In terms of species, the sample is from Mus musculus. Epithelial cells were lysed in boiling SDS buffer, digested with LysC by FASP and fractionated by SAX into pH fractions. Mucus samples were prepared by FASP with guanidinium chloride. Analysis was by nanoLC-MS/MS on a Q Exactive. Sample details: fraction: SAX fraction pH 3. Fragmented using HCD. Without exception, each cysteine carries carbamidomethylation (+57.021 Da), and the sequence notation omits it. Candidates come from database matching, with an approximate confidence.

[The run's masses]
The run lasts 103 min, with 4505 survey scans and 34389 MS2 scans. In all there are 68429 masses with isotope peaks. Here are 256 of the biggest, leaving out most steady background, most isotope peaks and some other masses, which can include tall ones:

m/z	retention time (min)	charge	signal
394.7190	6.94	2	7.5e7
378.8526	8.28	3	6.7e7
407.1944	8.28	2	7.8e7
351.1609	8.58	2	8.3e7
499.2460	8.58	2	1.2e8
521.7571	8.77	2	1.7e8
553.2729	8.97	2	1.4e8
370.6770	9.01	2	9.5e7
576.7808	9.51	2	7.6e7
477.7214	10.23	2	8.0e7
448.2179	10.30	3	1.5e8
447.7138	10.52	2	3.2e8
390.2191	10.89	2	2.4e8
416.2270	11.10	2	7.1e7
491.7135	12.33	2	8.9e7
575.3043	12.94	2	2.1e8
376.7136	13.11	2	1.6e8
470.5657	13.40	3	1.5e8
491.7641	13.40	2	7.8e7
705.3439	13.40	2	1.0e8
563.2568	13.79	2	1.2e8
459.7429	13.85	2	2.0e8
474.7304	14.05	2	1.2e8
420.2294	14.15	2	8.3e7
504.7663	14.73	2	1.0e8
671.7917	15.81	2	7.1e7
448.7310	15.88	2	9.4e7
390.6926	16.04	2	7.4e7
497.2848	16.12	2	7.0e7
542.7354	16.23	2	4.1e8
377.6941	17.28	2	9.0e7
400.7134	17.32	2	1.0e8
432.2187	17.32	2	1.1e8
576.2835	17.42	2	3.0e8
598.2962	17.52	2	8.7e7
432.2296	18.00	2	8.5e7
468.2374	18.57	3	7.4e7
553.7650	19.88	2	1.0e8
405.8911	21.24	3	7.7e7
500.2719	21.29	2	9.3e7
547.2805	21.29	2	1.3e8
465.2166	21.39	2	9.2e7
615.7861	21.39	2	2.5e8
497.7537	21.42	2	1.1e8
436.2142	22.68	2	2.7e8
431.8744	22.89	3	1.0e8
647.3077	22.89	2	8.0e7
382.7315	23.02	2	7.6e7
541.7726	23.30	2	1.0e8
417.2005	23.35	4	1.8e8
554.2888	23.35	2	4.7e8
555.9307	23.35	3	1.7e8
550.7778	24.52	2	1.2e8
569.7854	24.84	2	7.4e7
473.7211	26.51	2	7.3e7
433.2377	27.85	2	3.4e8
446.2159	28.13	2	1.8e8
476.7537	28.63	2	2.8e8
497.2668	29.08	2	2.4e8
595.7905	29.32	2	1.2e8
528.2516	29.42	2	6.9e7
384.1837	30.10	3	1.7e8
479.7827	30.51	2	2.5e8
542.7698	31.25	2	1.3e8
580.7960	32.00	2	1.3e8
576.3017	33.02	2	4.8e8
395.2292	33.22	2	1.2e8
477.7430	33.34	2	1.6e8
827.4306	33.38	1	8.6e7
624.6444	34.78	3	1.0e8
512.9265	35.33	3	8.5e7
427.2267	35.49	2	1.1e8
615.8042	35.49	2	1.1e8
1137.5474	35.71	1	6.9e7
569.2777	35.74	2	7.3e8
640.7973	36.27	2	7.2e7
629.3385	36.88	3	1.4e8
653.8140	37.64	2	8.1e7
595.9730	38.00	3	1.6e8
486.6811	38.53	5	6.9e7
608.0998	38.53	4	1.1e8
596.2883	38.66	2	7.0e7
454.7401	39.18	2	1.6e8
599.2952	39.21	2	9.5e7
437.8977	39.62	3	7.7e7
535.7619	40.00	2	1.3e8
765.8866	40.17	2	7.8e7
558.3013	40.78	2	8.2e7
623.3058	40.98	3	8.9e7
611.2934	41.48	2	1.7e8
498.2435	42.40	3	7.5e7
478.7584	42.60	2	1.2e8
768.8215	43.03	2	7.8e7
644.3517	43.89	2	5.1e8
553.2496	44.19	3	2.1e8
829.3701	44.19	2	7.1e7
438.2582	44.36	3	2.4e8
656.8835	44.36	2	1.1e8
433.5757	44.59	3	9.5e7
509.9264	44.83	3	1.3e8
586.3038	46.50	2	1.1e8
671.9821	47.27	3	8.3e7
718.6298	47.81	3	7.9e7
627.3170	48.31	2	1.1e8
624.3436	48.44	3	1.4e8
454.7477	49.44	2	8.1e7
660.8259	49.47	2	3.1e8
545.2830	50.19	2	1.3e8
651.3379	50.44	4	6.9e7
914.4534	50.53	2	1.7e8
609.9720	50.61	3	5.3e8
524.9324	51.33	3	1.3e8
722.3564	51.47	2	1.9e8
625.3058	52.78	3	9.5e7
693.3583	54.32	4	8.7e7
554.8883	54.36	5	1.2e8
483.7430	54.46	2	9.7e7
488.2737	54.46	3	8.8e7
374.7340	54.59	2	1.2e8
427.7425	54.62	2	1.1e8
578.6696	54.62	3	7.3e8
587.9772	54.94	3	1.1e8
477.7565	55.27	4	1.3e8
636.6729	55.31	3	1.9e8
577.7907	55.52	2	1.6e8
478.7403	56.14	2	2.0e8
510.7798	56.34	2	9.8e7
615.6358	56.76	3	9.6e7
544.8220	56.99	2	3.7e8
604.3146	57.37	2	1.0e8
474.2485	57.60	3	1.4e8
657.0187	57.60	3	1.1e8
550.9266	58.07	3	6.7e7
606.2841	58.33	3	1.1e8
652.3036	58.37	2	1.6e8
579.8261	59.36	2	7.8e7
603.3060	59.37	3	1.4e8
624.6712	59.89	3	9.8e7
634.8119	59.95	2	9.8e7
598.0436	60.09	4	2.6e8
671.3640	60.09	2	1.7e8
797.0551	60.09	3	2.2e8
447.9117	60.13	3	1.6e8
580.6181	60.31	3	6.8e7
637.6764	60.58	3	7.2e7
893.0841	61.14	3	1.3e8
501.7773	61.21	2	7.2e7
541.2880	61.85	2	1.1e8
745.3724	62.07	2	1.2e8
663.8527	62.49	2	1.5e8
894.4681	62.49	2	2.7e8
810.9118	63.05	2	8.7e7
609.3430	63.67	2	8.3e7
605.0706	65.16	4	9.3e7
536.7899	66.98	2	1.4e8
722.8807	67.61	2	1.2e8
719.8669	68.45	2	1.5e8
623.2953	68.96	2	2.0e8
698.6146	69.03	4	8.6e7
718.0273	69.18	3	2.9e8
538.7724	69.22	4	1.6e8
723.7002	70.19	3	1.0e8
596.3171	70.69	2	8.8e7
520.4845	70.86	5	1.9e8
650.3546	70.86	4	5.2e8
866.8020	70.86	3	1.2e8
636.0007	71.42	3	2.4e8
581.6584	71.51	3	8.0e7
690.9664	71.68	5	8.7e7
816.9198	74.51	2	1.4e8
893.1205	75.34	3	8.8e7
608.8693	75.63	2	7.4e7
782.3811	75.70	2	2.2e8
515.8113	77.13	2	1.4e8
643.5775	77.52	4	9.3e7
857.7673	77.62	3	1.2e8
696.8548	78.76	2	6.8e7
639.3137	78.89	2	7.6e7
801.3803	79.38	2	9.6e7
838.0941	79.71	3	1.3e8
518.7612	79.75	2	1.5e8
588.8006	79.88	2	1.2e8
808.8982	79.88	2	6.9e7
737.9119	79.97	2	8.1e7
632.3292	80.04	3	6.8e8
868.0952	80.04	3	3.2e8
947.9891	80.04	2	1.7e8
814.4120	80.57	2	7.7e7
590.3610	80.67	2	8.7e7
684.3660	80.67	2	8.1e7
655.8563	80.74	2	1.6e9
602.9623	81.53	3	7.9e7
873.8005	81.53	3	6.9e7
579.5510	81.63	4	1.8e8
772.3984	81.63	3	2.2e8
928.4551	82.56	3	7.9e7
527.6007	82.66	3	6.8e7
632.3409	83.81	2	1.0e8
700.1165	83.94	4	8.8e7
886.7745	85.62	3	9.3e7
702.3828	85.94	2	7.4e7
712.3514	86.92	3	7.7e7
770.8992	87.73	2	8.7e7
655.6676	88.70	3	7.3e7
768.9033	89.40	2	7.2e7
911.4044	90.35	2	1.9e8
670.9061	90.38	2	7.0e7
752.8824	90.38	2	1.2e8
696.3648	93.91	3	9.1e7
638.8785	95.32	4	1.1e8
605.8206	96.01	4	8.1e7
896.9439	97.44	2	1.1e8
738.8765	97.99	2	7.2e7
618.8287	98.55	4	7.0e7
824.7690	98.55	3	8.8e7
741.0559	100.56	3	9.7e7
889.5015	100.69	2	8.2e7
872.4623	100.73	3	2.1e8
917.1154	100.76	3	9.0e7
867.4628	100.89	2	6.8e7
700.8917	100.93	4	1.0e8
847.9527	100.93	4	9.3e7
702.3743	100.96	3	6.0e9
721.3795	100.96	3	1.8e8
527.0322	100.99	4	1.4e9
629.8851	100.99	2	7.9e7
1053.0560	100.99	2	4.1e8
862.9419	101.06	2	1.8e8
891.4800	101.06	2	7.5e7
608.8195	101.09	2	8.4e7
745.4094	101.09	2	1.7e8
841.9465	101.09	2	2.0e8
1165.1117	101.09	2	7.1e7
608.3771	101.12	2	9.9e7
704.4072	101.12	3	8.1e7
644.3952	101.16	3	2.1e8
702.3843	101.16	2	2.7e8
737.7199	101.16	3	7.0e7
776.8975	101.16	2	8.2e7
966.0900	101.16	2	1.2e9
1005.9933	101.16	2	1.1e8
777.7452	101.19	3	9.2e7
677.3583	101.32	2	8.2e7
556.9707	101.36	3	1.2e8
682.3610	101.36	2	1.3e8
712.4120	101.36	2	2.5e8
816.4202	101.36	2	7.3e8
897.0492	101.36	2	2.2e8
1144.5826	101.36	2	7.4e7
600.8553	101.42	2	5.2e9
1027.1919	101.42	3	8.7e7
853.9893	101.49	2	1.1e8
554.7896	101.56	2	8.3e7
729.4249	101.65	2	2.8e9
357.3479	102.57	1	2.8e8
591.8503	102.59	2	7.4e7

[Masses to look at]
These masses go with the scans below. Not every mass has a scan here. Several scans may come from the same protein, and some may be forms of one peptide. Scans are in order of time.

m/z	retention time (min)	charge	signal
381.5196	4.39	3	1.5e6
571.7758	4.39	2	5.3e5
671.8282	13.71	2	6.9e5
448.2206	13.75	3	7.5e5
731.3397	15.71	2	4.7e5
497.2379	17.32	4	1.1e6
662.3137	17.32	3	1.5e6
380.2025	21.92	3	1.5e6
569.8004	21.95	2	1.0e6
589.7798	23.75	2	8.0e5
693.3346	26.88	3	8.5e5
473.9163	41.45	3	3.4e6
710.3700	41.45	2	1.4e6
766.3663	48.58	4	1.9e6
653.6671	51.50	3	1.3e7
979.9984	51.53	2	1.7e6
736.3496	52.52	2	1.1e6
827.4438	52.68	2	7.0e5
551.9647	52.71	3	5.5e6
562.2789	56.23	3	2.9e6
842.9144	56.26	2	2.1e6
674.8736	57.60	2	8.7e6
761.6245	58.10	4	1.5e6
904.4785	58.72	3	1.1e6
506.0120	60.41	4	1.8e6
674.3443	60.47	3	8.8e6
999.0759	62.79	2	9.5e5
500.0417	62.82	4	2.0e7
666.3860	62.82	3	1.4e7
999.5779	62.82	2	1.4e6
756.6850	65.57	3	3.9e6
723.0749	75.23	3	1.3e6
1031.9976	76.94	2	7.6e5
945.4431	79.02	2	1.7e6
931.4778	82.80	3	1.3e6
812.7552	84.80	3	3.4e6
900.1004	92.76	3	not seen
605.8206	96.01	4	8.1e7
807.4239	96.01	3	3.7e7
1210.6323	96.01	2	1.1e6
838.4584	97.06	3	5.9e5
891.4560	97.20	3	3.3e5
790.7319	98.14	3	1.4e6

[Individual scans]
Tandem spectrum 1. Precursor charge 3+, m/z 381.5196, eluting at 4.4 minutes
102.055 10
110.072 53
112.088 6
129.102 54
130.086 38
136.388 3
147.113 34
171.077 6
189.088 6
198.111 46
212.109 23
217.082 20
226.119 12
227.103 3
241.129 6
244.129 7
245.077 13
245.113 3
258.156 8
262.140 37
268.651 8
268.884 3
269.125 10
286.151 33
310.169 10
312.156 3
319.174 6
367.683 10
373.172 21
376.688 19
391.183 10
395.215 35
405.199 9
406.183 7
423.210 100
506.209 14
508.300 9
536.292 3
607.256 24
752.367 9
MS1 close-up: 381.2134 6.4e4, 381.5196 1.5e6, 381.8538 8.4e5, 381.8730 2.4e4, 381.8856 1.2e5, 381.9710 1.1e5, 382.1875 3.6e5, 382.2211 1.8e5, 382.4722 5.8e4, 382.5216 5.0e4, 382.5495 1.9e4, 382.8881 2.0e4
Call: REHLTDEDK
ID confidence: 0.99
Source protein: Plastin-1 (Pls1, Q3V0K9)
Peak assignments: immonium E (102.055) | immonium H (110.072) | immonium R-NH3 (112.088) | y1-H2O (129.102) | y1-NH3 (130.086) | y1 (147.113) | int TD-CO (189.088) | b3++ (212.109) | int TD (217.082) | y2-H2O (244.129) | int DE (245.077) | y2-NH3 (245.113) | a2 (258.156) | y2 (262.140) | b4++ (268.651) | b2-NH3 (269.125) | b2 (286.151) | b5-H2O++ (310.169) | b5++ (319.174) | b6-H2O++ (367.683) | y3-H2O (373.172) | b6++ (376.688) | y3 (391.183) | a3 (395.215) | b3-H2O (405.199) | b3-NH3 (406.183) | b3 (423.210) | y4 (506.209) | a4 (508.300) | b4 (536.292) | y5 (607.256) | b6 (752.367)

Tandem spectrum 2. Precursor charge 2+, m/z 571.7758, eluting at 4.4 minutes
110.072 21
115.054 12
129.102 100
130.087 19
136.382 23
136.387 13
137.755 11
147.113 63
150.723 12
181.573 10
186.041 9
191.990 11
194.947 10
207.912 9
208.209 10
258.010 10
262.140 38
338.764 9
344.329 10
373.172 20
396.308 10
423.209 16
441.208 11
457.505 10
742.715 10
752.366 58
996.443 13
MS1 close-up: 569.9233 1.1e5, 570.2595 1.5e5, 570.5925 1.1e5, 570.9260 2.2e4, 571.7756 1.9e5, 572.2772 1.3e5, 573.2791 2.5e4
Same neutral mass as scan 1, at another charge and at about the same time. Shared peaks include scan 1's b3, b6, y1 and y2.
Call: REHLTDEDK
ID confidence: 0.98
Source protein: Plastin-1 (Pls1, Q3V0K9)
Peak assignments: immonium H (110.072) | y1-H2O (129.102) | y1-NH3 (130.087) | y1 (147.113) | y2 (262.140) | y3-H2O (373.172) | b3 (423.209) | b7++ (441.208) | b6 (752.366) | b8 (996.443)

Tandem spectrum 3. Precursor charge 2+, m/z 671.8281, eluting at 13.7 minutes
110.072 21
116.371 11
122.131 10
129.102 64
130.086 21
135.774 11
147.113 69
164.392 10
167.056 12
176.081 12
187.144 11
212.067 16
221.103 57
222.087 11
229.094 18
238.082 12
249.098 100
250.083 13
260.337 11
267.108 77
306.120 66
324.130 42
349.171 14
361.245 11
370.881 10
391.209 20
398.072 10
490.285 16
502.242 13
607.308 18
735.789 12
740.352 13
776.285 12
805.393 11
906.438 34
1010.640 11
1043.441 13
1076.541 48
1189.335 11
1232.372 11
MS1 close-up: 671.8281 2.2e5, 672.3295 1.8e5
Call: EHGLTEGEETIK
ID confidence: 0.99
Source protein: Nesprin-2 (Syne2, Q6ZWQ0)
Peak assignments: immonium H (110.072) | y1-H2O (129.102) | y1-NH3 (130.086) | y1 (147.113) | b2-H2O (249.098) | b2 (267.108) | b3-H2O (306.120) | b3 (324.130) | y3 (361.245) | y4 (490.285) | y11++ (607.308) | y7 (805.393) | y8 (906.438) | y10 (1076.541)

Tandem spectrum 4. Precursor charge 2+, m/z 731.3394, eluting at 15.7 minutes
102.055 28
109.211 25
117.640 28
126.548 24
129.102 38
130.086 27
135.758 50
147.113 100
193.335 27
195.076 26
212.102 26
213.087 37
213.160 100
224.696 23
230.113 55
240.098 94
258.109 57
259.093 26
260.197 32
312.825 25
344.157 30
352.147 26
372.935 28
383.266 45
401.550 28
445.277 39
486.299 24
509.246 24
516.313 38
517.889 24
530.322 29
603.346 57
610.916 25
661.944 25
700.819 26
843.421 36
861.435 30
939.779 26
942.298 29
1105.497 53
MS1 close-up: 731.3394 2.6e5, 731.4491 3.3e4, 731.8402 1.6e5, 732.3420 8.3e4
Call: QEVEDEESAGQLK
ID confidence: 0.99
Source protein: Nesprin-2 (Syne2, Q6ZWQ0)
Peak assignments: immonium E (102.055) | y1-H2O (129.102) | y1-NH3 (130.086) | y1 (147.113) | a2 (230.113) | b2-H2O (240.098) | b2 (258.109) | int EE (259.093) | y2 (260.197) | int SAGQ (344.157) | y4 (445.277) | y5 (516.313) | y6 (603.346) | y8-H2O (843.421) | y8 (861.435) | y10 (1105.497)

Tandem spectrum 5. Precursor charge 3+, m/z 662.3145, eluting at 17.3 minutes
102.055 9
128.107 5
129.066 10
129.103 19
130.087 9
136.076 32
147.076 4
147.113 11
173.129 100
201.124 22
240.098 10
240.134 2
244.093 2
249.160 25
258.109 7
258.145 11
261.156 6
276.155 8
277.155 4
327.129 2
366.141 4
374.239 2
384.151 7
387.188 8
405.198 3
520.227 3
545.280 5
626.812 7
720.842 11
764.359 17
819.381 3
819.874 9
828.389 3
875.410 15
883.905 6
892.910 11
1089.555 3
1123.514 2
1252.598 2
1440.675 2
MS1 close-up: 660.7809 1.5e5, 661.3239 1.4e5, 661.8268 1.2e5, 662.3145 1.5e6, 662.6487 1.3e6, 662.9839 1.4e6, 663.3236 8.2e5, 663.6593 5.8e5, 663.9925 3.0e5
Call: SIEQSGMYGVREKDEEK
ID confidence: 0.99
Source protein: Protein CEBPZOS (Cebpzos, Q8BTE5)
Peak assignments: immonium E (102.055) | y1-H2O (129.103) | y1-NH3 (130.087) | immonium Y (136.076) | y1 (147.113) | a2 (173.129) | b2 (201.124) | int EQ-H2O (240.098) | int EQ (258.109) | y2-H2O (258.145) | y2 (276.155) | y3-H2O (387.188) | y3 (405.198) | y4 (520.227) | y9++ (545.280) | y10++ (626.812) | y12++ (720.842) | y13++ (764.359) | y14-H2O++ (819.381) | y14-NH3++ (819.874) | y14++ (828.389) | y15-H2O++ (883.905) | y15++ (892.910) | y9 (1089.555) | y12 (1440.675)

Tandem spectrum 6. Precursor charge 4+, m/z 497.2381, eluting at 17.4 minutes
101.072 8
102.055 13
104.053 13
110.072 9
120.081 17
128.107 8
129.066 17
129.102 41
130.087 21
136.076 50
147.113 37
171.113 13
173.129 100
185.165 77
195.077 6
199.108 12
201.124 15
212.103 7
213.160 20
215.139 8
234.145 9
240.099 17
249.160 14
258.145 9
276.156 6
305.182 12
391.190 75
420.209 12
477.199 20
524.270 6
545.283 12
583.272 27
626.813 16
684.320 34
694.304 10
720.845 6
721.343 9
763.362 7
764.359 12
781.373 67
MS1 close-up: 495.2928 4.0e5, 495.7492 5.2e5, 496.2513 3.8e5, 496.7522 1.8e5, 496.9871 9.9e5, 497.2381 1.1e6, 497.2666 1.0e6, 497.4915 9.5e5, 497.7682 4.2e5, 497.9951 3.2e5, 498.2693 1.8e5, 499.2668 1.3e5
Call: SIEQSGMYGVREKDEEK picked at isotope +1
ID confidence: 0.90
Source protein: Protein CEBPZOS (Cebpzos, Q8BTE5)
Peak assignments: immonium Q (101.072) | immonium E (102.055) | immonium M (104.053) | y1-H2O (129.102) | y1-NH3 (130.087) | immonium Y (136.076) | y1 (147.113) | a2 (173.129) | b2 (201.124) | y2-H2O (258.145) | y2 (276.156) | y9++ (545.283) | y10++ (626.813) | y12++ (720.845) | y12++ 13C (721.343) | y13++ (764.359)

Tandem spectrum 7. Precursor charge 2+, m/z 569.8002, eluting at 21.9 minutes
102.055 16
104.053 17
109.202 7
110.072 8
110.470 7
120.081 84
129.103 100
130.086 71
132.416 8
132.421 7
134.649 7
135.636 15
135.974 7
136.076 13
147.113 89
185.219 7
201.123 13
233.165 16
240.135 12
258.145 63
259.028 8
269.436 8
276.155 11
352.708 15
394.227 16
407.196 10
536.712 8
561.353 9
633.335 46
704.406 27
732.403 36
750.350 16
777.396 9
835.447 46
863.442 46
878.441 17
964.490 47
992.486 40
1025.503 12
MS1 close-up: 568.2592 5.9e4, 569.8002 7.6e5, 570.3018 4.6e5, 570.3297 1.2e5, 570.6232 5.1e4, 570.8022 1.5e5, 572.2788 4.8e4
Call: LFTRDVMEK
ID confidence: 0.99
Source protein: Nicastrin (Ncstn, P57716)
Peak assignments: immonium E (102.055) | immonium M (104.053) | immonium F (120.081) | y1-H2O (129.103) | y1-NH3 (130.086) | y1 (147.113) | a2 (233.165) | y2-H2O (258.145) | y2 (276.155) | y3 (407.196) | b5 (633.335) | a6 (704.406) | b6 (732.403) | y6 (777.396) | a7 (835.447) | b7 (863.442) | y7 (878.441) | a8 (964.490) | b8 (992.486) | y8 (1025.503)

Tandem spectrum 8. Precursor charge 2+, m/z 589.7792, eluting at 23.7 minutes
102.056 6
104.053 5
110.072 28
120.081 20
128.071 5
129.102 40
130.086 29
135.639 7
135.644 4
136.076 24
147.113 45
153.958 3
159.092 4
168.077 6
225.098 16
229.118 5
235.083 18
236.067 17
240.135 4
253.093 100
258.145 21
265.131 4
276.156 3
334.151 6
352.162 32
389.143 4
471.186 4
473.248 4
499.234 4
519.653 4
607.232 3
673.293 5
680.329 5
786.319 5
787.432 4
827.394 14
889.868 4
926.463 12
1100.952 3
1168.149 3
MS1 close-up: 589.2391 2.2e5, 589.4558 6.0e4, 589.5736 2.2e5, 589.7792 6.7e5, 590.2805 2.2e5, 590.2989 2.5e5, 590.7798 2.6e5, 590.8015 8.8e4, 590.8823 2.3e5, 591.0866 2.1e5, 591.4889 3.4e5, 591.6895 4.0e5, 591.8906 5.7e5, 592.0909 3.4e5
Call: DHVFSSMVEK
ID confidence: 0.99
Source protein: Activating signal cointegrator 1 complex subunit 3 (Ascc3, E9PZJ8)
Peak assignments: immonium E (102.056) | immonium M (104.053) | immonium H (110.072) | immonium F (120.081) | y1-H2O (129.102) | y1-NH3 (130.086) | y1 (147.113) | a2 (225.098) | int VE (229.118) | b2-H2O (235.083) | b2 (253.093) | y2-H2O (258.145) | y2 (276.156) | b3-H2O (334.151) | b3 (352.162) | b4 (499.234) | b6 (673.293) | y6 (680.329) | b7-H2O (786.319) | y7 (827.394) | y8 (926.463)

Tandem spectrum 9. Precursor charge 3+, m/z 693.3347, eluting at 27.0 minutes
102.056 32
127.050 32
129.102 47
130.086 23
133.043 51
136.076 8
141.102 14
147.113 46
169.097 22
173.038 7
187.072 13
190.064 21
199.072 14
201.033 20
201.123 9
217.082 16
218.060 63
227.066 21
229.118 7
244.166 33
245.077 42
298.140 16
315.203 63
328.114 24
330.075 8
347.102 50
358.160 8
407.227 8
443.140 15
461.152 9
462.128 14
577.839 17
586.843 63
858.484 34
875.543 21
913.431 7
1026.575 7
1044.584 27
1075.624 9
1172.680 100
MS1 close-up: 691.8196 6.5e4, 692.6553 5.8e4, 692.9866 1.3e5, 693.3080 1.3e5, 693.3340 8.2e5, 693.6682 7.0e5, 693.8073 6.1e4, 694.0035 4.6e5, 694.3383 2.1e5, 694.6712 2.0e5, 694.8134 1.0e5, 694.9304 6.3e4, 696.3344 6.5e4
Call: CGEDEDTVPAEYRLKPAK
ID confidence: 0.90
Source protein: Calpastatin (Cast, P51125)
Peak assignments: immonium E (102.056) | y1-H2O (129.102) | y1-NH3 (130.086) | a1 (133.043) | immonium Y (136.076) | int PA-CO (141.102) | y1 (147.113) | int PA (169.097) | int GE (187.072) | a2 (190.064) | int DT-H2O (199.072) | y2-NH3 (201.123) | int DT (217.082) | b2 (218.060) | int ED-H2O (227.066) | int ED (245.077) | int PAE (298.140) | y3 (315.203) | b3 (347.102) | int DEDT (461.152) | b4 (462.128) | y10-H2O++ (577.839) | y10++ (586.843) | y7 (875.543) | y9 (1075.624) | y10 (1172.680)

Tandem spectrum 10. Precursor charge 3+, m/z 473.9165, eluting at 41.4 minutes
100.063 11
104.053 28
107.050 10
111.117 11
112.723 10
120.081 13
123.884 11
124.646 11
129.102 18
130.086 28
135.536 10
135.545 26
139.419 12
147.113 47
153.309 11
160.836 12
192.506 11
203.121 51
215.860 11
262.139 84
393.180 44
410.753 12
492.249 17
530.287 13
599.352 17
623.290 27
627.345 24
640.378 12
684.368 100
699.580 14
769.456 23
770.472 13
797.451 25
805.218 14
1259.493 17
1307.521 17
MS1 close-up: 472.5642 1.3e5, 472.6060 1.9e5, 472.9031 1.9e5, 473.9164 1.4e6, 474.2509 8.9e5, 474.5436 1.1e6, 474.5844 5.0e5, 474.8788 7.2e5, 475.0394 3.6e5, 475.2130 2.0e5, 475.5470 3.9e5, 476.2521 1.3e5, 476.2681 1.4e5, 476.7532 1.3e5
Call: LIRDEGLMVMDK
ID confidence: 0.99
Source protein: Aspartyl/asparaginyl beta-hydroxylase (Asph, Q8BSY0)
Peak assignments: immonium M (104.053) | y1-H2O (129.102) | y1-NH3 (130.086) | y1 (147.113) | y2 (262.139) | y3 (393.180) | y4 (492.249) | a5 (599.352) | y5 (623.290) | b5 (627.345) | b6 (684.368) | a7 (769.456) | b7 (797.451)

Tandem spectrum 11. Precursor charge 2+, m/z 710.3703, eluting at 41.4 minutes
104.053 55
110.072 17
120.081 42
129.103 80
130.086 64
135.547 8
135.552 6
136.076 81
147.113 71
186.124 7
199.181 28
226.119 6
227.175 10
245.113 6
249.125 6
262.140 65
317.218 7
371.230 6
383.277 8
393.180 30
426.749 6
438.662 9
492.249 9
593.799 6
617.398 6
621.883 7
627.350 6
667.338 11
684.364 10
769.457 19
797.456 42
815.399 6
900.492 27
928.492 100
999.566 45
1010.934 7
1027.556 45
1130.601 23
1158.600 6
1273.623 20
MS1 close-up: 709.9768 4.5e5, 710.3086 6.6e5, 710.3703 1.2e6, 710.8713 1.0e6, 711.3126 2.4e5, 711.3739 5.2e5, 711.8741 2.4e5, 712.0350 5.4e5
Same neutral mass as scan 10, in a different charge state and at about the same time. Recurring here: that scan's b5, b6, b7, y1, y2, y3 and y4.
Call: LIRDEGLMVMDK
ID confidence: 0.99
Source protein: Aspartyl/asparaginyl beta-hydroxylase (Asph, Q8BSY0)
Peak assignments: immonium M (104.053) | y1-H2O (129.103) | y1-NH3 (130.086) | y1 (147.113) | a2 (199.181) | b2 (227.175) | y2-NH3 (245.113) | y2 (262.140) | b3 (383.277) | y3 (393.180) | y4 (492.249) | b5 (627.350) | b6-NH3 (667.338) | b6 (684.364) | a7 (769.457) | b7 (797.456) | a8 (900.492) | b8 (928.492) | a9 (999.566) | b9 (1027.556) | a10 (1130.601) | b10 (1158.600) | b11 (1273.623)

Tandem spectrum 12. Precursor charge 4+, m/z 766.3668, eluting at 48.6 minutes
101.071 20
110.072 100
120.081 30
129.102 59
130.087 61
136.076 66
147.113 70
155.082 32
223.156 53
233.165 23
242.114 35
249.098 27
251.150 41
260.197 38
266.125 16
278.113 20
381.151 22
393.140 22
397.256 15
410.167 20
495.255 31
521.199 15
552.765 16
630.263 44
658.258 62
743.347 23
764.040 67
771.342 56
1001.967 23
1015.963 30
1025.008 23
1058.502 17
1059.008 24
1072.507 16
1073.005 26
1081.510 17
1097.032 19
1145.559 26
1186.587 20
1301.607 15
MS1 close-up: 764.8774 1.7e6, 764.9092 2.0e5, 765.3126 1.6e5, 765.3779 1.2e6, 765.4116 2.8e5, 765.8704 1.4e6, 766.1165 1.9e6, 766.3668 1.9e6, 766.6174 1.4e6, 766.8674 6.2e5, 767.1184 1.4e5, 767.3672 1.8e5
Call: YNDQHIPGSPFTARVTGDDSMRMSHLK picked at isotope +2
ID confidence: 0.90
Source protein: Filamin-A (Flna, Q8BTM8)
Peak assignments: immonium Q (101.071) | immonium H (110.072) | immonium F (120.081) | y1-H2O (129.102) | y1-NH3 (130.087) | immonium Y (136.076) | y1 (147.113) | int PG (155.082) | int HI-CO (223.156) | int PGS (242.114) | int HI (251.150) | y2 (260.197) | int QH (266.125) | b2 (278.113) | int DQH (381.151) | b3 (393.140) | y3 (397.256) | y8++ (495.255) | b4 (521.199) | y9++ (552.765) | a5 (630.263) | b5 (658.258) | a6 (743.347) | y21+++ (764.040) | b6 (771.342) | y18++ (1025.008) | y20++ (1097.032) | y21++ (1145.559)

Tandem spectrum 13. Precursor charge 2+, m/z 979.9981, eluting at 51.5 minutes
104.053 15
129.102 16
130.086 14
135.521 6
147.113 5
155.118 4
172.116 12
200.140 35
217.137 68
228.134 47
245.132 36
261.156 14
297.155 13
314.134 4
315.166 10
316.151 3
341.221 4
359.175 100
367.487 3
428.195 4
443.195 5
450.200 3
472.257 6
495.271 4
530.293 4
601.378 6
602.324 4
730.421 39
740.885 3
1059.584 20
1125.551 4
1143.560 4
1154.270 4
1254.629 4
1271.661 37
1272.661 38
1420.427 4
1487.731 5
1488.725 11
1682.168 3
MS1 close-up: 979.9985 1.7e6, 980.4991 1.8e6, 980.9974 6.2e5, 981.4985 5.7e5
Call: MINLSEPDTIDERAINK
ID confidence: 0.99
Source protein: Plastin-1 (Pls1, Q3V0K9)
Peak assignments: immonium M (104.053) | y1-H2O (129.102) | y1-NH3 (130.086) | y1 (147.113) | int IN-CO (200.140) | a2 (217.137) | int IN (228.134) | b2 (245.132) | y2 (261.156) | int NLS-H2O (297.155) | int SEP (314.134) | int NLS (315.166) | int INL (341.221) | b3 (359.175) | b4 (472.257) | y9++ (530.293) | y5 (601.378) | y6 (730.421) | y9 (1059.584) | y11-NH3 (1254.629) | y11 (1271.661) | y11 13C (1272.661) | y13 (1487.731)

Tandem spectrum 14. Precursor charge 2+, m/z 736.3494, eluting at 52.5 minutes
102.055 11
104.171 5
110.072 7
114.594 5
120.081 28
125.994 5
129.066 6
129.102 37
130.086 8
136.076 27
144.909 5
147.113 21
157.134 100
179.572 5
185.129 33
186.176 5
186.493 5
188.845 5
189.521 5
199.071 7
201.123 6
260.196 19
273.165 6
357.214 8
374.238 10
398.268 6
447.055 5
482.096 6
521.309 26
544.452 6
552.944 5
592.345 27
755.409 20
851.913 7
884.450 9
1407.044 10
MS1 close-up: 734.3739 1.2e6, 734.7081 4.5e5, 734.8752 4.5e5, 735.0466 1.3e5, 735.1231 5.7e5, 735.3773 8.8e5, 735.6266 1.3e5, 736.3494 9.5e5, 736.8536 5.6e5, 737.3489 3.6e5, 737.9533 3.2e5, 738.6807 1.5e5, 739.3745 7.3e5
Call: AIENCEYAFNLK
ID confidence: 0.99
Source protein: Mothers against decapentaplegic homolog 2 (Smad2, Q62432)
Peak assignments: immonium E (102.055) | immonium F (120.081) | y1-H2O (129.102) | y1-NH3 (130.086) | immonium Y (136.076) | y1 (147.113) | a2 (157.134) | b2 (185.129) | y2 (260.196) | y3-NH3 (357.214) | y3 (374.238) | y4 (521.309) | y5 (592.345) | y6 (755.409) | y7 (884.450)

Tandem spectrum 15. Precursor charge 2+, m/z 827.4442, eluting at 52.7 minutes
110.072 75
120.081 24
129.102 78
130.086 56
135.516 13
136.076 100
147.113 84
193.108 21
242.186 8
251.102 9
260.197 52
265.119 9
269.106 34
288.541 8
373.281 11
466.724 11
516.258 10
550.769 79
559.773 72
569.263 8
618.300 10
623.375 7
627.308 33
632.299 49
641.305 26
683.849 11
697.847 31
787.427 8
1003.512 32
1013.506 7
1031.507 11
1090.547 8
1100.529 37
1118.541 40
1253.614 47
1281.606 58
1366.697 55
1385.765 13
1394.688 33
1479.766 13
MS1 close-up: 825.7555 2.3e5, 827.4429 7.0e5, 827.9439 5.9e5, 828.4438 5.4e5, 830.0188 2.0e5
Call: HMGSRLYSVSYLLK
ID confidence: 0.99
Source protein: Filamin-A (Flna, Q8BTM8)
Peak assignments: immonium H (110.072) | y1-H2O (129.102) | y1-NH3 (130.086) | immonium Y (136.076) | y1 (147.113) | y2-H2O (242.186) | int YS (251.102) | y2 (260.197) | b2 (269.106) | y3 (373.281) | b8++ (466.724) | b9++ (516.258) | b10-H2O++ (550.769) | b10++ (559.773) | b5 (569.263) | y5 (623.375) | b11-H2O++ (632.299) | b11++ (641.305) | b12++ (697.847) | a9 (1003.512) | b9-H2O (1013.506) | b9 (1031.507) | a10 (1090.547) | b10-H2O (1100.529) | b10 (1118.541) | a11 (1253.614) | b11 (1281.606) | a12 (1366.697) | b12 (1394.688)

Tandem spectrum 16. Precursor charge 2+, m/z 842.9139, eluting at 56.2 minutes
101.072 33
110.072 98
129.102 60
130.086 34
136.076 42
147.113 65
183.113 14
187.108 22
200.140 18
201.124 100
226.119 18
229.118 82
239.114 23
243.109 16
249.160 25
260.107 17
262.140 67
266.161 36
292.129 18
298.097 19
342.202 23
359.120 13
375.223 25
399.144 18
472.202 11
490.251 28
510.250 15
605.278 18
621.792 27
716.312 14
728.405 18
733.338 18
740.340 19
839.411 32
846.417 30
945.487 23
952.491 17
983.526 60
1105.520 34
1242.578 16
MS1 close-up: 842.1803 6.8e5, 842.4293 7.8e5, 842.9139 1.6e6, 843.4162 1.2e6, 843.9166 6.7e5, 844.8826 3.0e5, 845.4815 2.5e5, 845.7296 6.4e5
Call: DLLTHCVIQDDLDK
ID confidence: 0.99
Source protein: Acyl-coenzyme A thioesterase 11 (Acot11, Q8VHQ9)
Peak assignments: immonium Q (101.072) | immonium H (110.072) | y1-H2O (129.102) | y1-NH3 (130.086) | y1 (147.113) | a2 (201.124) | b2 (229.118) | int TH (239.114) | int CV (260.107) | y2 (262.140) | int HC (298.097) | b3 (342.202) | int QDD (359.120) | y3 (375.223) | int THC (399.144) | int IQDD (472.202) | y4 (490.251) | int HCVI (510.250) | y5 (605.278) | y10++ (621.792) | y6-NH3 (716.312) | y6 (733.338) | b6 (740.340) | b7 (839.411) | y7 (846.417) | y8 (945.487) | b8 (952.491) | y9 (1105.520) | y10 (1242.578)

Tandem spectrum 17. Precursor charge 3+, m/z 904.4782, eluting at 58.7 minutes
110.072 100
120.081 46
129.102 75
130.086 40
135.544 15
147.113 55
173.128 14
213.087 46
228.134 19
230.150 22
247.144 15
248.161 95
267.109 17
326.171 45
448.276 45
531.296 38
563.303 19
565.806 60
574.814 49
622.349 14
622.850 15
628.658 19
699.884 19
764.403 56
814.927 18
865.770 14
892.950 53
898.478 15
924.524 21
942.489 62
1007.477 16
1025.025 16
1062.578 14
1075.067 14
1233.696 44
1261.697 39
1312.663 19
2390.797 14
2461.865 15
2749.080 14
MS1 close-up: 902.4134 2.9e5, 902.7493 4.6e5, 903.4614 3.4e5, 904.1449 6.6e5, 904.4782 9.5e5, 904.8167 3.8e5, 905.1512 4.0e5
Call: VTGPRLVSNHSLHETSSVFVDSLTK picked at isotope +1
ID confidence: 0.99
Source protein: Filamin-A (Flna, Q8BTM8)
Peak assignments: immonium H (110.072) | immonium F (120.081) | y1-H2O (129.102) | y1-NH3 (130.086) | y1 (147.113) | a2 (173.128) | a3 (230.150) | b5-H2O++ (247.144) | y2 (248.161) | int HE (267.109) | y4 (448.276) | b10++ (531.296) | y5 (563.303) | b11-H2O++ (565.806) | b11++ (574.814) | b12-H2O++ (622.349) | b12-H2O++ 13C (622.850) | b13++ (699.884) | b14++ (764.403) | b15++ (814.927) | b17-H2O++ (892.950) | b9 (924.524) | b18-H2O++ (942.489) | b19++ (1025.025) | b12 (1261.697) | y12 (1312.663)

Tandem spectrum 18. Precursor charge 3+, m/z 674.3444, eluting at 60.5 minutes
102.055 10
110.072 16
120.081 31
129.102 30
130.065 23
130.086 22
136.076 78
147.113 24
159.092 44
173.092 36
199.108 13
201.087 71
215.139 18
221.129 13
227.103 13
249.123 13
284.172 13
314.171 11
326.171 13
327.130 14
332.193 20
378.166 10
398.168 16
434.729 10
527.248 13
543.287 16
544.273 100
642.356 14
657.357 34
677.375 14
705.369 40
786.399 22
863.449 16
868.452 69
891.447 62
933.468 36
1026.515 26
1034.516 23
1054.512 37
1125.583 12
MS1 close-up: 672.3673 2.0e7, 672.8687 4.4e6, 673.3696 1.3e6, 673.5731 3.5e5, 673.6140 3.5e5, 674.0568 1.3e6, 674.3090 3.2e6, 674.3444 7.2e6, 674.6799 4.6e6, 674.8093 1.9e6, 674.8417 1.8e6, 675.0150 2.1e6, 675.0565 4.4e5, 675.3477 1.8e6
Call: NRTFSVWYVPEVTGTHK
ID confidence: 0.99
Source protein: Filamin-A (Flna, Q8BTM8)
Peak assignments: immonium E (102.055) | immonium H (110.072) | immonium F (120.081) | y1-H2O (129.102) | y1-NH3 (130.086) | immonium Y (136.076) | y1 (147.113) | immonium W (159.092) | int PE-CO (199.108) | int TF-CO (221.129) | int PE (227.103) | int TF (249.123) | y2 (284.172) | int VPE (326.171) | y8++ (434.729) | y5 (543.287) | y6 (642.356) | a6 (677.375) | b6 (705.369) | a7 (863.449) | y8 (868.452) | b7 (891.447) | a8 (1026.515) | b8 (1054.512)

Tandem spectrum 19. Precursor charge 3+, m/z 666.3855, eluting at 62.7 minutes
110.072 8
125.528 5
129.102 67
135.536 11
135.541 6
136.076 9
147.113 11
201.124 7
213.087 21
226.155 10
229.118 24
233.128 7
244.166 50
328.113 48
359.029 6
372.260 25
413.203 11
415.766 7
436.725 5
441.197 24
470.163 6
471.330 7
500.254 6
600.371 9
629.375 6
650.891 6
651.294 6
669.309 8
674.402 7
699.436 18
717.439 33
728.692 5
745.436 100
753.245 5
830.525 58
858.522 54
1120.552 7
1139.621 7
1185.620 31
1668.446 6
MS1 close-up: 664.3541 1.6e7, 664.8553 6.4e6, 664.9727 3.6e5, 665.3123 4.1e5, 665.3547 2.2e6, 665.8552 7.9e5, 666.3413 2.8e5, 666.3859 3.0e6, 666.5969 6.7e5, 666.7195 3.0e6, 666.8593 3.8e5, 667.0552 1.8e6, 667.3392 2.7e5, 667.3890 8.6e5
Call: IGARIYALPDDLVEVKPK
ID confidence: 0.99
Source protein: Plastin-1 (Pls1, Q3V0K9)
Peak assignments: y1-H2O (129.102) | immonium Y (136.076) | y1 (147.113) | int DL-CO (201.124) | int PD (213.087) | y2-H2O (226.155) | int DL (229.118) | y2 (244.166) | int PDD (328.113) | y3 (372.260) | int LPDD (441.197) | y4 (471.330) | y5 (600.371) | int PDDLVE (669.309) | b6 (674.402) | y6 (699.436) | a7 (717.439) | b7 (745.436) | a8 (830.525) | b8 (858.522) | y10 (1139.621) | b11 (1185.620)

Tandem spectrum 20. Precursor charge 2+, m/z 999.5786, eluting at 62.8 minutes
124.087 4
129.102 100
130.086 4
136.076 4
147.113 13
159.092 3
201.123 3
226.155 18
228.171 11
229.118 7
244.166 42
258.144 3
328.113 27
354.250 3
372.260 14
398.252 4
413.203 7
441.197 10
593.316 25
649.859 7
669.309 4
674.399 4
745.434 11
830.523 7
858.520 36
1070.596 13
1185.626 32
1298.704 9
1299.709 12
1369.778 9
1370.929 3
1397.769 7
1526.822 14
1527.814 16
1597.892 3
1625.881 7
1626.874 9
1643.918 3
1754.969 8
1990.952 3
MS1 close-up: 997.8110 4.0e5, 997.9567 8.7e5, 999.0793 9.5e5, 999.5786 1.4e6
Call: IGARIYALPDDLVEVKPK picked at isotope +1
ID confidence: 0.99
Source protein: Plastin-1 (Pls1, Q3V0K9)
Peak assignments: y1-H2O (129.102) | y1-NH3 (130.086) | immonium Y (136.076) | y1 (147.113) | int DL-CO (201.123) | y2-H2O (226.155) | int VK (228.171) | int DL (229.118) | y2 (244.166) | int PDD (328.113) | y3-H2O (354.250) | y3 (372.260) | b4 (398.252) | int LPDD (441.197) | b11++ (593.316) | b12++ (649.859) | int PDDLVE (669.309) | b6 (674.399) | b7 (745.434) | a8 (830.523) | b8 (858.520) | b10 (1070.596) | b11 (1185.626) | b12 (1298.704) | b12 13C (1299.709) | a13 (1369.778) | b13 (1397.769) | b14 (1526.822) | b14 13C (1527.814) | a15 (1597.892) | b15 (1625.881) | b15 13C (1626.874)

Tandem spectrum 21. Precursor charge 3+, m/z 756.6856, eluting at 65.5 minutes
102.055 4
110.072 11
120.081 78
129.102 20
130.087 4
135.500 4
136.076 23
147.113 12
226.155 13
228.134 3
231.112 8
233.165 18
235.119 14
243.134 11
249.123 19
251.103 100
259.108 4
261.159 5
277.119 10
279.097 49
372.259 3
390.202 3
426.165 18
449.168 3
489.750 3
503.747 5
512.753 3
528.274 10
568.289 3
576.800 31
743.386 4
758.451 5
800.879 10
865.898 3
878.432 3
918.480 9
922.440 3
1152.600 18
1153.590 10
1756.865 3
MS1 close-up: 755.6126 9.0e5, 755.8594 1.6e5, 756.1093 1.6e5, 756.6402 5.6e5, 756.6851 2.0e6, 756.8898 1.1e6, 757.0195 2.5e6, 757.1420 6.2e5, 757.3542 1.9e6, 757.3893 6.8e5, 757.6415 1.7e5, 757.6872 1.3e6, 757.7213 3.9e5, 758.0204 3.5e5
Call: DYFLEFEGDPHCLRDVQK
ID confidence: 0.90
Source protein: Guanine nucleotide-binding protein subunit alpha-13 (Gna13, P27601)
Peak assignments: immonium E (102.055) | immonium H (110.072) | immonium F (120.081) | y1-H2O (129.102) | y1-NH3 (130.087) | immonium Y (136.076) | y1 (147.113) | int VQ (228.134) | int FL-CO (233.165) | int PH (235.119) | int LE (243.134) | int EF-CO (249.123) | a2 (251.103) | int EF-H2O (259.108) | int FL (261.159) | int EF (277.119) | b2 (279.097) | int FLE (390.202) | b3 (426.165) | int FEGD (449.168) | y8++ (528.274) | y9-NH3++ (568.289) | y9++ (576.800) | y6 (758.451) | y13++ (800.879) | y7 (918.480) | y9 (1152.600)

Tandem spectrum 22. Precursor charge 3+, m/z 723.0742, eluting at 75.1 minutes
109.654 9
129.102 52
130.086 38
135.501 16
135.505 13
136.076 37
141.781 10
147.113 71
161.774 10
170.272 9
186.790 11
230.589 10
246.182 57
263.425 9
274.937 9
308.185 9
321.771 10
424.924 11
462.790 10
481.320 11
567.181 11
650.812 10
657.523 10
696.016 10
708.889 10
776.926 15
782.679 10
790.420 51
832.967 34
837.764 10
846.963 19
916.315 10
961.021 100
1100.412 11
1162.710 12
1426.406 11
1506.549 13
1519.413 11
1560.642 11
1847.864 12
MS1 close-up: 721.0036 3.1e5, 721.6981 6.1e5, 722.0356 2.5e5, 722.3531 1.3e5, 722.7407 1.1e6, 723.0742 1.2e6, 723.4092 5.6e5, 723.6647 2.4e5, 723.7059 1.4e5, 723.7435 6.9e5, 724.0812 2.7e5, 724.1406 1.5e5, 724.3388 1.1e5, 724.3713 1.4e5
Call: YAVRFIPRENGIYLIDVK picked at isotope +1
ID confidence: 0.90
Source protein: Filamin-A (Flna, Q8BTM8)
Peak assignments: y1-H2O (129.102) | y1-NH3 (130.086) | immonium Y (136.076) | y1 (147.113) | y2 (246.182) | b12++ (708.889) | b13++ (790.420) | b14++ (846.963) | b16++ (961.021)

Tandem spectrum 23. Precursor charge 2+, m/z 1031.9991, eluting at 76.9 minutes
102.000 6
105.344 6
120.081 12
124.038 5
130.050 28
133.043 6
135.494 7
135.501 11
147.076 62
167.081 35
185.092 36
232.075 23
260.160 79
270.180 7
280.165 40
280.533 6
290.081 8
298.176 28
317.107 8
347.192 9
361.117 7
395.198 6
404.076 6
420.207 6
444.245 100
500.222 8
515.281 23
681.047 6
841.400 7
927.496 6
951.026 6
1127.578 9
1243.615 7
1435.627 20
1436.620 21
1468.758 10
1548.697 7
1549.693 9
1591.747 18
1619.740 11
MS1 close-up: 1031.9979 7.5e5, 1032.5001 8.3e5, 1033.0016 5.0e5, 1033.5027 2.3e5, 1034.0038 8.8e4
Call: ACESFLLDNRNDLAPSLQ
ID confidence: 0.99
Source protein: Acyl-coenzyme A thioesterase 11 (Acot11, Q8VHQ9)
Peak assignments: immonium F (120.081) | y1-NH3 (130.050) | immonium C(cam) (133.043) | y1 (147.076) | int PS-H2O (167.081) | int PS (185.092) | b2 (232.075) | y2 (260.160) | int PSL-H2O (280.165) | int CE (290.081) | int PSL (298.176) | y3 (347.192) | b3 (361.117) | y4 (444.245) | int DNRN (500.222) | y5 (515.281) | y10 (1127.578) | b12 (1435.627) | b12 13C (1436.620) | b13 (1548.697) | b13 13C (1549.693) | a14 (1591.747) | b14 (1619.740)

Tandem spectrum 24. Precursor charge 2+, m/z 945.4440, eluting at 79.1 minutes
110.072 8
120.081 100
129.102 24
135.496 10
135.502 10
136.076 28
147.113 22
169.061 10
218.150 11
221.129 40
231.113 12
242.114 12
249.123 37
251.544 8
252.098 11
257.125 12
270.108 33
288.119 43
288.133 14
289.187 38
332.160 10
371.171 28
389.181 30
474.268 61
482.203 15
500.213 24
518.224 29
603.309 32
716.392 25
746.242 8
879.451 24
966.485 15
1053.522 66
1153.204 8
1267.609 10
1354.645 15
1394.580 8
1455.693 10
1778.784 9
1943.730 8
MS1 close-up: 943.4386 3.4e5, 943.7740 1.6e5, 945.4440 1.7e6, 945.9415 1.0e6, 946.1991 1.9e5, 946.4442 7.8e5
Call: EGTFTSDVSSYLEGQAAK
ID confidence: 0.99
Source protein: Pro-glucagon (Gcg, P55095)
Peak assignments: immonium F (120.081) | y1-H2O (129.102) | immonium Y (136.076) | y1 (147.113) | b2-H2O (169.061) | y2 (218.150) | int TF-CO (221.129) | int TF-H2O (231.113) | int TF (249.123) | int GQA (257.125) | b3-H2O (270.108) | b3 (288.119) | y3 (289.187) | y5 (474.268) | b5-H2O (518.224) | y6 (603.309) | y7 (716.392) | y8 (879.451) | y9 (966.485) | y10 (1053.522) | y12 (1267.609) | y13 (1354.645) | y14 (1455.693)

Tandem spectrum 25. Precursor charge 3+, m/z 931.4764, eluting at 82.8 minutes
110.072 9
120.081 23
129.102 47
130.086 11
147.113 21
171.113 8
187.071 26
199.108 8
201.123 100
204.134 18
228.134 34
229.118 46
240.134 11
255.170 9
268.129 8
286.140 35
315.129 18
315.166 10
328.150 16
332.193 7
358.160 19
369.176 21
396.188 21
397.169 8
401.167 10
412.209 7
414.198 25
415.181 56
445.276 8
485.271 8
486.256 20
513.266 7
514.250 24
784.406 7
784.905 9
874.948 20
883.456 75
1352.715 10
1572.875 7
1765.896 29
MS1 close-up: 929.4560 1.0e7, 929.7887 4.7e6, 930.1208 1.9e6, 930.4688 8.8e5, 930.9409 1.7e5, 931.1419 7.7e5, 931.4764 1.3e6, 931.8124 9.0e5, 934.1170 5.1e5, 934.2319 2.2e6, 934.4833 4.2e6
Call: DIEGVVQEGVPTSQSYSEARTLIQGK picked at isotope +1
ID confidence: 0.90
Source protein: Nesprin-2 (Syne2, Q6ZWQ0)
Peak assignments: y1-H2O (129.102) | y1-NH3 (130.086) | y1 (147.113) | int PT-CO (171.113) | int EG (187.071) | int PT (199.108) | a2 (201.123) | y2 (204.134) | int VQ (228.134) | b2 (229.118) | int EGV-H2O (268.129) | int EGV (286.140) | int QEG (315.129) | y3-NH3 (315.166) | y3 (332.193) | b3 (358.160) | b4-H2O (397.169) | int VQEG (414.198) | b4 (415.181) | y4 (445.276) | a5 (486.256) | b5 (514.250) | y14++ (784.406) | y14++ 13C (784.905) | y16-NH3++ (874.948) | y16++ (883.456) | y12 (1352.715) | y16 (1765.896)

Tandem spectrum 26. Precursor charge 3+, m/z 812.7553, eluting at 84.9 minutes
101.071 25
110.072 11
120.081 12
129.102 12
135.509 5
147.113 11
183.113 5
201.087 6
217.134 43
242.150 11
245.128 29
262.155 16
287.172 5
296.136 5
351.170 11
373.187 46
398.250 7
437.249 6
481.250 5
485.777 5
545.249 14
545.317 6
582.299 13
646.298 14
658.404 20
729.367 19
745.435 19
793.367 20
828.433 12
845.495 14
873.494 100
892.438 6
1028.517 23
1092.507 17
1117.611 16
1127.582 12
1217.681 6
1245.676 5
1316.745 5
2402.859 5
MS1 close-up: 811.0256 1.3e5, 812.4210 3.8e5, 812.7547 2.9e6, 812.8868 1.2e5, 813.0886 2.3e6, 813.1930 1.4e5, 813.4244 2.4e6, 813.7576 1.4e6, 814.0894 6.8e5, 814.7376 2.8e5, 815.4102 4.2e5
Call: IQRFLSQPFQVAEVFTGHM(ox)GK
ID confidence: 0.99
Source protein: ATP synthase F(1) complex catalytic subunit beta, mitochondrial (Atp5f1b, P56480)
Peak assignments: immonium Q (101.071) | immonium H (110.072) | immonium F (120.081) | y1-H2O (129.102) | y1 (147.113) | int AE (201.087) | int PF-CO (217.134) | b2 (242.150) | int PF (245.128) | y3-CH4SO (287.172) | int TGH (296.136) | y3 (351.170) | int QPF (373.187) | b3 (398.250) | b7++ (437.249) | y5-CH4SO (481.250) | b8++ (485.777) | y5 (545.249) | b4 (545.317) | y6-CH4SO (582.299) | y6 (646.298) | b5 (658.404) | y7-CH4SO (729.367) | b6 (745.435) | y7 (793.367) | y8-CH4SO (828.433) | a7 (845.495) | b7 (873.494) | y8 (892.438) | y10-CH4SO (1028.517) | y10 (1092.507) | b9 (1117.611) | y11-CH4SO (1127.582) | a10 (1217.681) | b10 (1245.676)

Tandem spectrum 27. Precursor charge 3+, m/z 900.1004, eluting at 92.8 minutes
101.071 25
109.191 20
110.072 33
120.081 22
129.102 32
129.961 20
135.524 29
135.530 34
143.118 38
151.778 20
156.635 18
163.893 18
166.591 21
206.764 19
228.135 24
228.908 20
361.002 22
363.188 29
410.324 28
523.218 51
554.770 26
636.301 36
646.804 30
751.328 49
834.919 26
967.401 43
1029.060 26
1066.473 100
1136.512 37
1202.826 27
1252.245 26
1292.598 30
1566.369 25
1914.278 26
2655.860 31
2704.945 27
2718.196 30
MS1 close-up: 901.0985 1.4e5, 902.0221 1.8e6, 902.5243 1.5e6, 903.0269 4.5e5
Call: VNRAFNSSMEVGIQVVSEDLCSEK
ID confidence: 0.90
Source protein: Acyl-coenzyme A thioesterase 11 (Acot11, Q8VHQ9)
Peak assignments: immonium Q (101.071) | immonium F (120.081) | y1-H2O (129.102) | y3 (363.188) | y4 (523.218) | y5 (636.301) | b12++ (646.804) | y6 (751.328) | y8 (967.401) | y9 (1066.473) | b10 (1136.512) | b12 (1292.598)

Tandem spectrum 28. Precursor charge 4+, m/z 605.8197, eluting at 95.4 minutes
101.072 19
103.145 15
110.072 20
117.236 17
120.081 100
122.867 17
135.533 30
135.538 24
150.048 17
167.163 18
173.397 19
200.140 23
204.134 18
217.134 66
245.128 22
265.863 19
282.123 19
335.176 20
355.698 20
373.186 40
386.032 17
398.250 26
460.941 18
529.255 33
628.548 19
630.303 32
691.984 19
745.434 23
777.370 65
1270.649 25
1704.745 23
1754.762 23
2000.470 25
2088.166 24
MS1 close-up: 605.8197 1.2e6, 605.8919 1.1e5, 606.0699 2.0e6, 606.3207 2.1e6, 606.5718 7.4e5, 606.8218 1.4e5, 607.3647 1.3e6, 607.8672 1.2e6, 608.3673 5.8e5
Relative to scan 26, the neutral mass is about 15.99 Da lighter. Recurring here: that scan's b3 and b6. Shifted by that mass: scan 26's y3 to 335.176, y5 to 529.255, y6 to 630.303, y7 to 777.370.
Call: IQRFLSQPFQVAEVFTGHMGK
ID confidence: 0.90
Source protein: ATP synthase F(1) complex catalytic subunit beta, mitochondrial (Atp5f1b, P56480)
Peak assignments: immonium Q (101.072) | immonium H (110.072) | immonium F (120.081) | y2 (204.134) | y3 (335.176) | int QPF (373.186) | b3 (398.250) | y5 (529.255) | y6 (630.303) | b6 (745.434) | y7 (777.370)

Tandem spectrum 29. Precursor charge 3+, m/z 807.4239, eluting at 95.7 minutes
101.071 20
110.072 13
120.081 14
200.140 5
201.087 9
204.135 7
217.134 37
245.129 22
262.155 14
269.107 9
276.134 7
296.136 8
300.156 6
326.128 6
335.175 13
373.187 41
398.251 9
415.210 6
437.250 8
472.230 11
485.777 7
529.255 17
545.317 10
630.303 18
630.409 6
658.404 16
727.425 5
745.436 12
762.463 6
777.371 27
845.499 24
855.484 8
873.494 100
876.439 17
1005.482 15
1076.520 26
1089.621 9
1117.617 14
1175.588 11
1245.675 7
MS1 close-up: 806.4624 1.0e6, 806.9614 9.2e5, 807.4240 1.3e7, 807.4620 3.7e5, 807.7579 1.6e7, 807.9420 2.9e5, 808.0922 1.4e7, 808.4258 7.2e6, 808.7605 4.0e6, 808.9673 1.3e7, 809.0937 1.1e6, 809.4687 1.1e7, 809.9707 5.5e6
The same neutral mass as scan 28, in a different charge state and at about the same time. The peaks in common include that scan's b3, b6, y2, y3, y5, y6 and y7.
Call: IQRFLSQPFQVAEVFTGHMGK
ID confidence: 0.99
Source protein: ATP synthase F(1) complex catalytic subunit beta, mitochondrial (Atp5f1b, P56480)
Peak assignments: immonium Q (101.071) | immonium H (110.072) | immonium F (120.081) | int AE (201.087) | y2 (204.135) | int PF-CO (217.134) | int PF (245.129) | int HM (269.107) | int FQ (276.134) | int TGH (296.136) | int VAE (300.156) | int GHM (326.128) | y3 (335.175) | int QPF (373.187) | b3 (398.251) | b7++ (437.250) | y4 (472.230) | b8++ (485.777) | y5 (529.255) | b4 (545.317) | y6 (630.303) | a5 (630.409) | b5 (658.404) | b6-H2O (727.425) | b6 (745.436) | y7 (777.371) | a7 (845.499) | b7-H2O (855.484) | b7 (873.494) | y8 (876.439) | y9 (1005.482) | y10 (1076.520) | a9 (1089.621) | b9 (1117.617) | y11 (1175.588) | b10 (1245.675)

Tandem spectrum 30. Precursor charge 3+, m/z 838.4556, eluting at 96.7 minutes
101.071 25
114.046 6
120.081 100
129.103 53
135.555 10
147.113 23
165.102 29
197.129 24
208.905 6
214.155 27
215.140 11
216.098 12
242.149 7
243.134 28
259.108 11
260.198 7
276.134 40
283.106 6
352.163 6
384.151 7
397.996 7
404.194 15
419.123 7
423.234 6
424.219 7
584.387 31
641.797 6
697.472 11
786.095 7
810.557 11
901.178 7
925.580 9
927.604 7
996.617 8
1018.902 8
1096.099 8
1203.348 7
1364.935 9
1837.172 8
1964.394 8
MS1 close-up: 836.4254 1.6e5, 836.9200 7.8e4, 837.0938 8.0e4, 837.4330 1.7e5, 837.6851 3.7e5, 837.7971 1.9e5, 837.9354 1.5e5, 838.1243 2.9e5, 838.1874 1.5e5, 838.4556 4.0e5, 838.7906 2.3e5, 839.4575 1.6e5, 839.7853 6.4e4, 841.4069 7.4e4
Call: FQQLANTNLSGDNLADILPRALK picked at isotope +1
ID confidence: 0.85
Source protein: Nesprin-2 (Syne2, Q6ZWQ0)
Peak assignments: immonium Q (101.071) | immonium F (120.081) | y1-H2O (129.103) | y1 (147.113) | int QL-CO (214.155) | int NT (216.098) | int QL (242.149) | b2-NH3 (259.108) | y2 (260.198) | b2 (276.134) | b3 (404.194) | y5 (584.387) | y6 (697.472) | y7 (810.557) | y8 (925.580) | y9 (996.617)

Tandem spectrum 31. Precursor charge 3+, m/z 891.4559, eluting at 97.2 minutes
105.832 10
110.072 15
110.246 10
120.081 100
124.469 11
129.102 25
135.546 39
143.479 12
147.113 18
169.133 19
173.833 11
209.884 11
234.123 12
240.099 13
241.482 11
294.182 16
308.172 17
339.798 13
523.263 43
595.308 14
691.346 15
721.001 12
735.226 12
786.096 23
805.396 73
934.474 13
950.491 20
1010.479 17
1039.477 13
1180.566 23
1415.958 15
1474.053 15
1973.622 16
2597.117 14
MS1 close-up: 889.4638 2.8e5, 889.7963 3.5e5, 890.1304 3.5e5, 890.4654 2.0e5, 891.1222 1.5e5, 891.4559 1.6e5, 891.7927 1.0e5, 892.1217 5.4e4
Call: unidentified

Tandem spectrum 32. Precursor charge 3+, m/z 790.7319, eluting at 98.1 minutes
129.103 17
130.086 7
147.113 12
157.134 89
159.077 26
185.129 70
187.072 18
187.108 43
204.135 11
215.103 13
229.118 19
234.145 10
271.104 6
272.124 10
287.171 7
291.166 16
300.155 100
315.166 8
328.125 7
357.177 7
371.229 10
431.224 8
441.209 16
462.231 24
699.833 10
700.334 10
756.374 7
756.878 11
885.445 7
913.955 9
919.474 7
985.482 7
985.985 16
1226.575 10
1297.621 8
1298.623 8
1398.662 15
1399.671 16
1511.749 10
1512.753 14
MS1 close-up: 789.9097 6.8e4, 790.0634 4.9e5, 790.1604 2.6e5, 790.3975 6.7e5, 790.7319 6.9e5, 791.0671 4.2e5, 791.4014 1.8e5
Call: ALDVGSGSGILTACFARMVGNSGK picked at isotope +2
ID confidence: 0.99
Source protein: Protein-L-isoaspartate(D-aspartate) O-methyltransferase (Pcmt1, P23506)
Peak assignments: y1-H2O (129.103) | y1-NH3 (130.086) | y1 (147.113) | a2 (157.134) | b2 (185.129) | y2-NH3 (187.108) | y2 (204.135) | int DV (215.103) | int LD (229.118) | int DVG (272.124) | y3 (291.166) | b3 (300.155) | int GSGI (315.166) | int SGIL (371.229) | y5 (462.231) | y13++ (699.833) | y13++ 13C (700.334) | y14++ (756.374) | y14++ 13C (756.878) | y9 (919.474) | y20++ (985.482) | y20++ 13C (985.985) | y11 (1226.575) | y12 (1297.621) | y12 13C (1298.623) | y13 (1398.662) | y13 13C (1399.671) | y14 (1511.749) | y14 13C (1512.753)

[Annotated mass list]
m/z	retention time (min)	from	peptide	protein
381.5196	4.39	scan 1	REHLTDEDK	Pls1
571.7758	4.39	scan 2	REHLTDEDK	Pls1
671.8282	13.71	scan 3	EHGLTEGEETIK	Syne2
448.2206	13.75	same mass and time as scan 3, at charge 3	EHGLTEGEETIK	Syne2
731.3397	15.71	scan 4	QEVEDEESAGQLK	Syne2
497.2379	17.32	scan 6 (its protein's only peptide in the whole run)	SIEQSGMYGVREKDEEK picked at isotope +1	Cebpzos (rests on one peptide)
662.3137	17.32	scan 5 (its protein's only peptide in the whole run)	SIEQSGMYGVREKDEEK	Cebpzos (rests on one peptide)
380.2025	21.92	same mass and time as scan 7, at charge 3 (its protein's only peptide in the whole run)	LFTRDVMEK	Ncstn (rests on one peptide)
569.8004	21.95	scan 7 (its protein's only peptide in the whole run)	LFTRDVMEK	Ncstn (rests on one peptide)
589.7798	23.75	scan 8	DHVFSSMVEK	Ascc3
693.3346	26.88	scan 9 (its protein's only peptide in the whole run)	CGEDEDTVPAEYRLKPAK	Cast (rests on one peptide)
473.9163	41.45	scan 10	LIRDEGLMVMDK	Asph
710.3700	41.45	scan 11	LIRDEGLMVMDK	Asph
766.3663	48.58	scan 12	YNDQHIPGSPFTARVTGDDSMRMSHLK picked at isotope +2	Flna
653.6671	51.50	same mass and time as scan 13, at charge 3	MINLSEPDTIDERAINK	Pls1
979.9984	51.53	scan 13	MINLSEPDTIDERAINK	Pls1
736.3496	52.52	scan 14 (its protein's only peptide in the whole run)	AIENCEYAFNLK	Smad2 (rests on one peptide)
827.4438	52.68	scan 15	HMGSRLYSVSYLLK	Flna
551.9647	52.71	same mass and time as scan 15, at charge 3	HMGSRLYSVSYLLK	Flna
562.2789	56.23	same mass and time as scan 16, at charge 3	DLLTHCVIQDDLDK	Acot11
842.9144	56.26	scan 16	DLLTHCVIQDDLDK	Acot11
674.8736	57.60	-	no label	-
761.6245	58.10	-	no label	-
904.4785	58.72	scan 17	VTGPRLVSNHSLHETSSVFVDSLTK picked at isotope +1	Flna
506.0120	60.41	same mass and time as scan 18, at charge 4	NRTFSVWYVPEVTGTHK	Flna
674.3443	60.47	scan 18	NRTFSVWYVPEVTGTHK	Flna
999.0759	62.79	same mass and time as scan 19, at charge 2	IGARIYALPDDLVEVKPK	Pls1
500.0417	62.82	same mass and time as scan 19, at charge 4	IGARIYALPDDLVEVKPK	Pls1
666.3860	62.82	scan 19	IGARIYALPDDLVEVKPK	Pls1
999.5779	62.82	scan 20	IGARIYALPDDLVEVKPK picked at isotope +1	Pls1
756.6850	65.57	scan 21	DYFLEFEGDPHCLRDVQK	Gna13
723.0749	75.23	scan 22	YAVRFIPRENGIYLIDVK picked at isotope +1	Flna
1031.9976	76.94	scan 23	ACESFLLDNRNDLAPSLQ	Acot11
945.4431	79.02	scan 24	EGTFTSDVSSYLEGQAAK	Gcg
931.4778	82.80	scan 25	DIEGVVQEGVPTSQSYSEARTLIQGK picked at isotope +1	Syne2
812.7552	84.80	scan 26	IQRFLSQPFQVAEVFTGHM(ox)GK	Atp5f1b
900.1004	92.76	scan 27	VNRAFNSSMEVGIQVVSEDLCSEK	Acot11
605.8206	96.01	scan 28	IQRFLSQPFQVAEVFTGHMGK	Atp5f1b
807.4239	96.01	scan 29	IQRFLSQPFQVAEVFTGHMGK	Atp5f1b
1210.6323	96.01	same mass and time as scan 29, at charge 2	IQRFLSQPFQVAEVFTGHMGK	Atp5f1b
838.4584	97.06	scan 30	FQQLANTNLSGDNLADILPRALK picked at isotope +1	Syne2
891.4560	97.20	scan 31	no label	-
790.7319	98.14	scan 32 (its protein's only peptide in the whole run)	ALDVGSGSGILTACFARMVGNSGK picked at isotope +2	Pcmt1 (rests on one peptide)

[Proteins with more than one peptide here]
- Scans 1, 2, 13, 19 and 20: 3 peptides of Plastin-1 (Pls1, Q3V0K9). These scans cover residues 168-184, 573-581 and 595-612 of its 630 residues.
- Scans 3, 4, 25 and 30: 4 peptides of Nesprin-2 (Syne2, Q6ZWQ0). These scans cover residues 403-428, 714-726, 1992-2003 and 5394-5416 of its 6874 residues.
- Scans 12, 15, 17, 18 and 22: 5 peptides of Filamin-A (Flna, Q8BTM8). These scans cover residues 339-355, 1938-1964, 2388-2405, 2516-2540 and 2608-2621 of its 2647 residues.
- Scans 16, 23 and 27: 3 peptides of Acyl-coenzyme A thioesterase 11 (Acot11, Q8VHQ9). These scans cover residues 117-140, 195-208 and 575-592 of its 594 residues.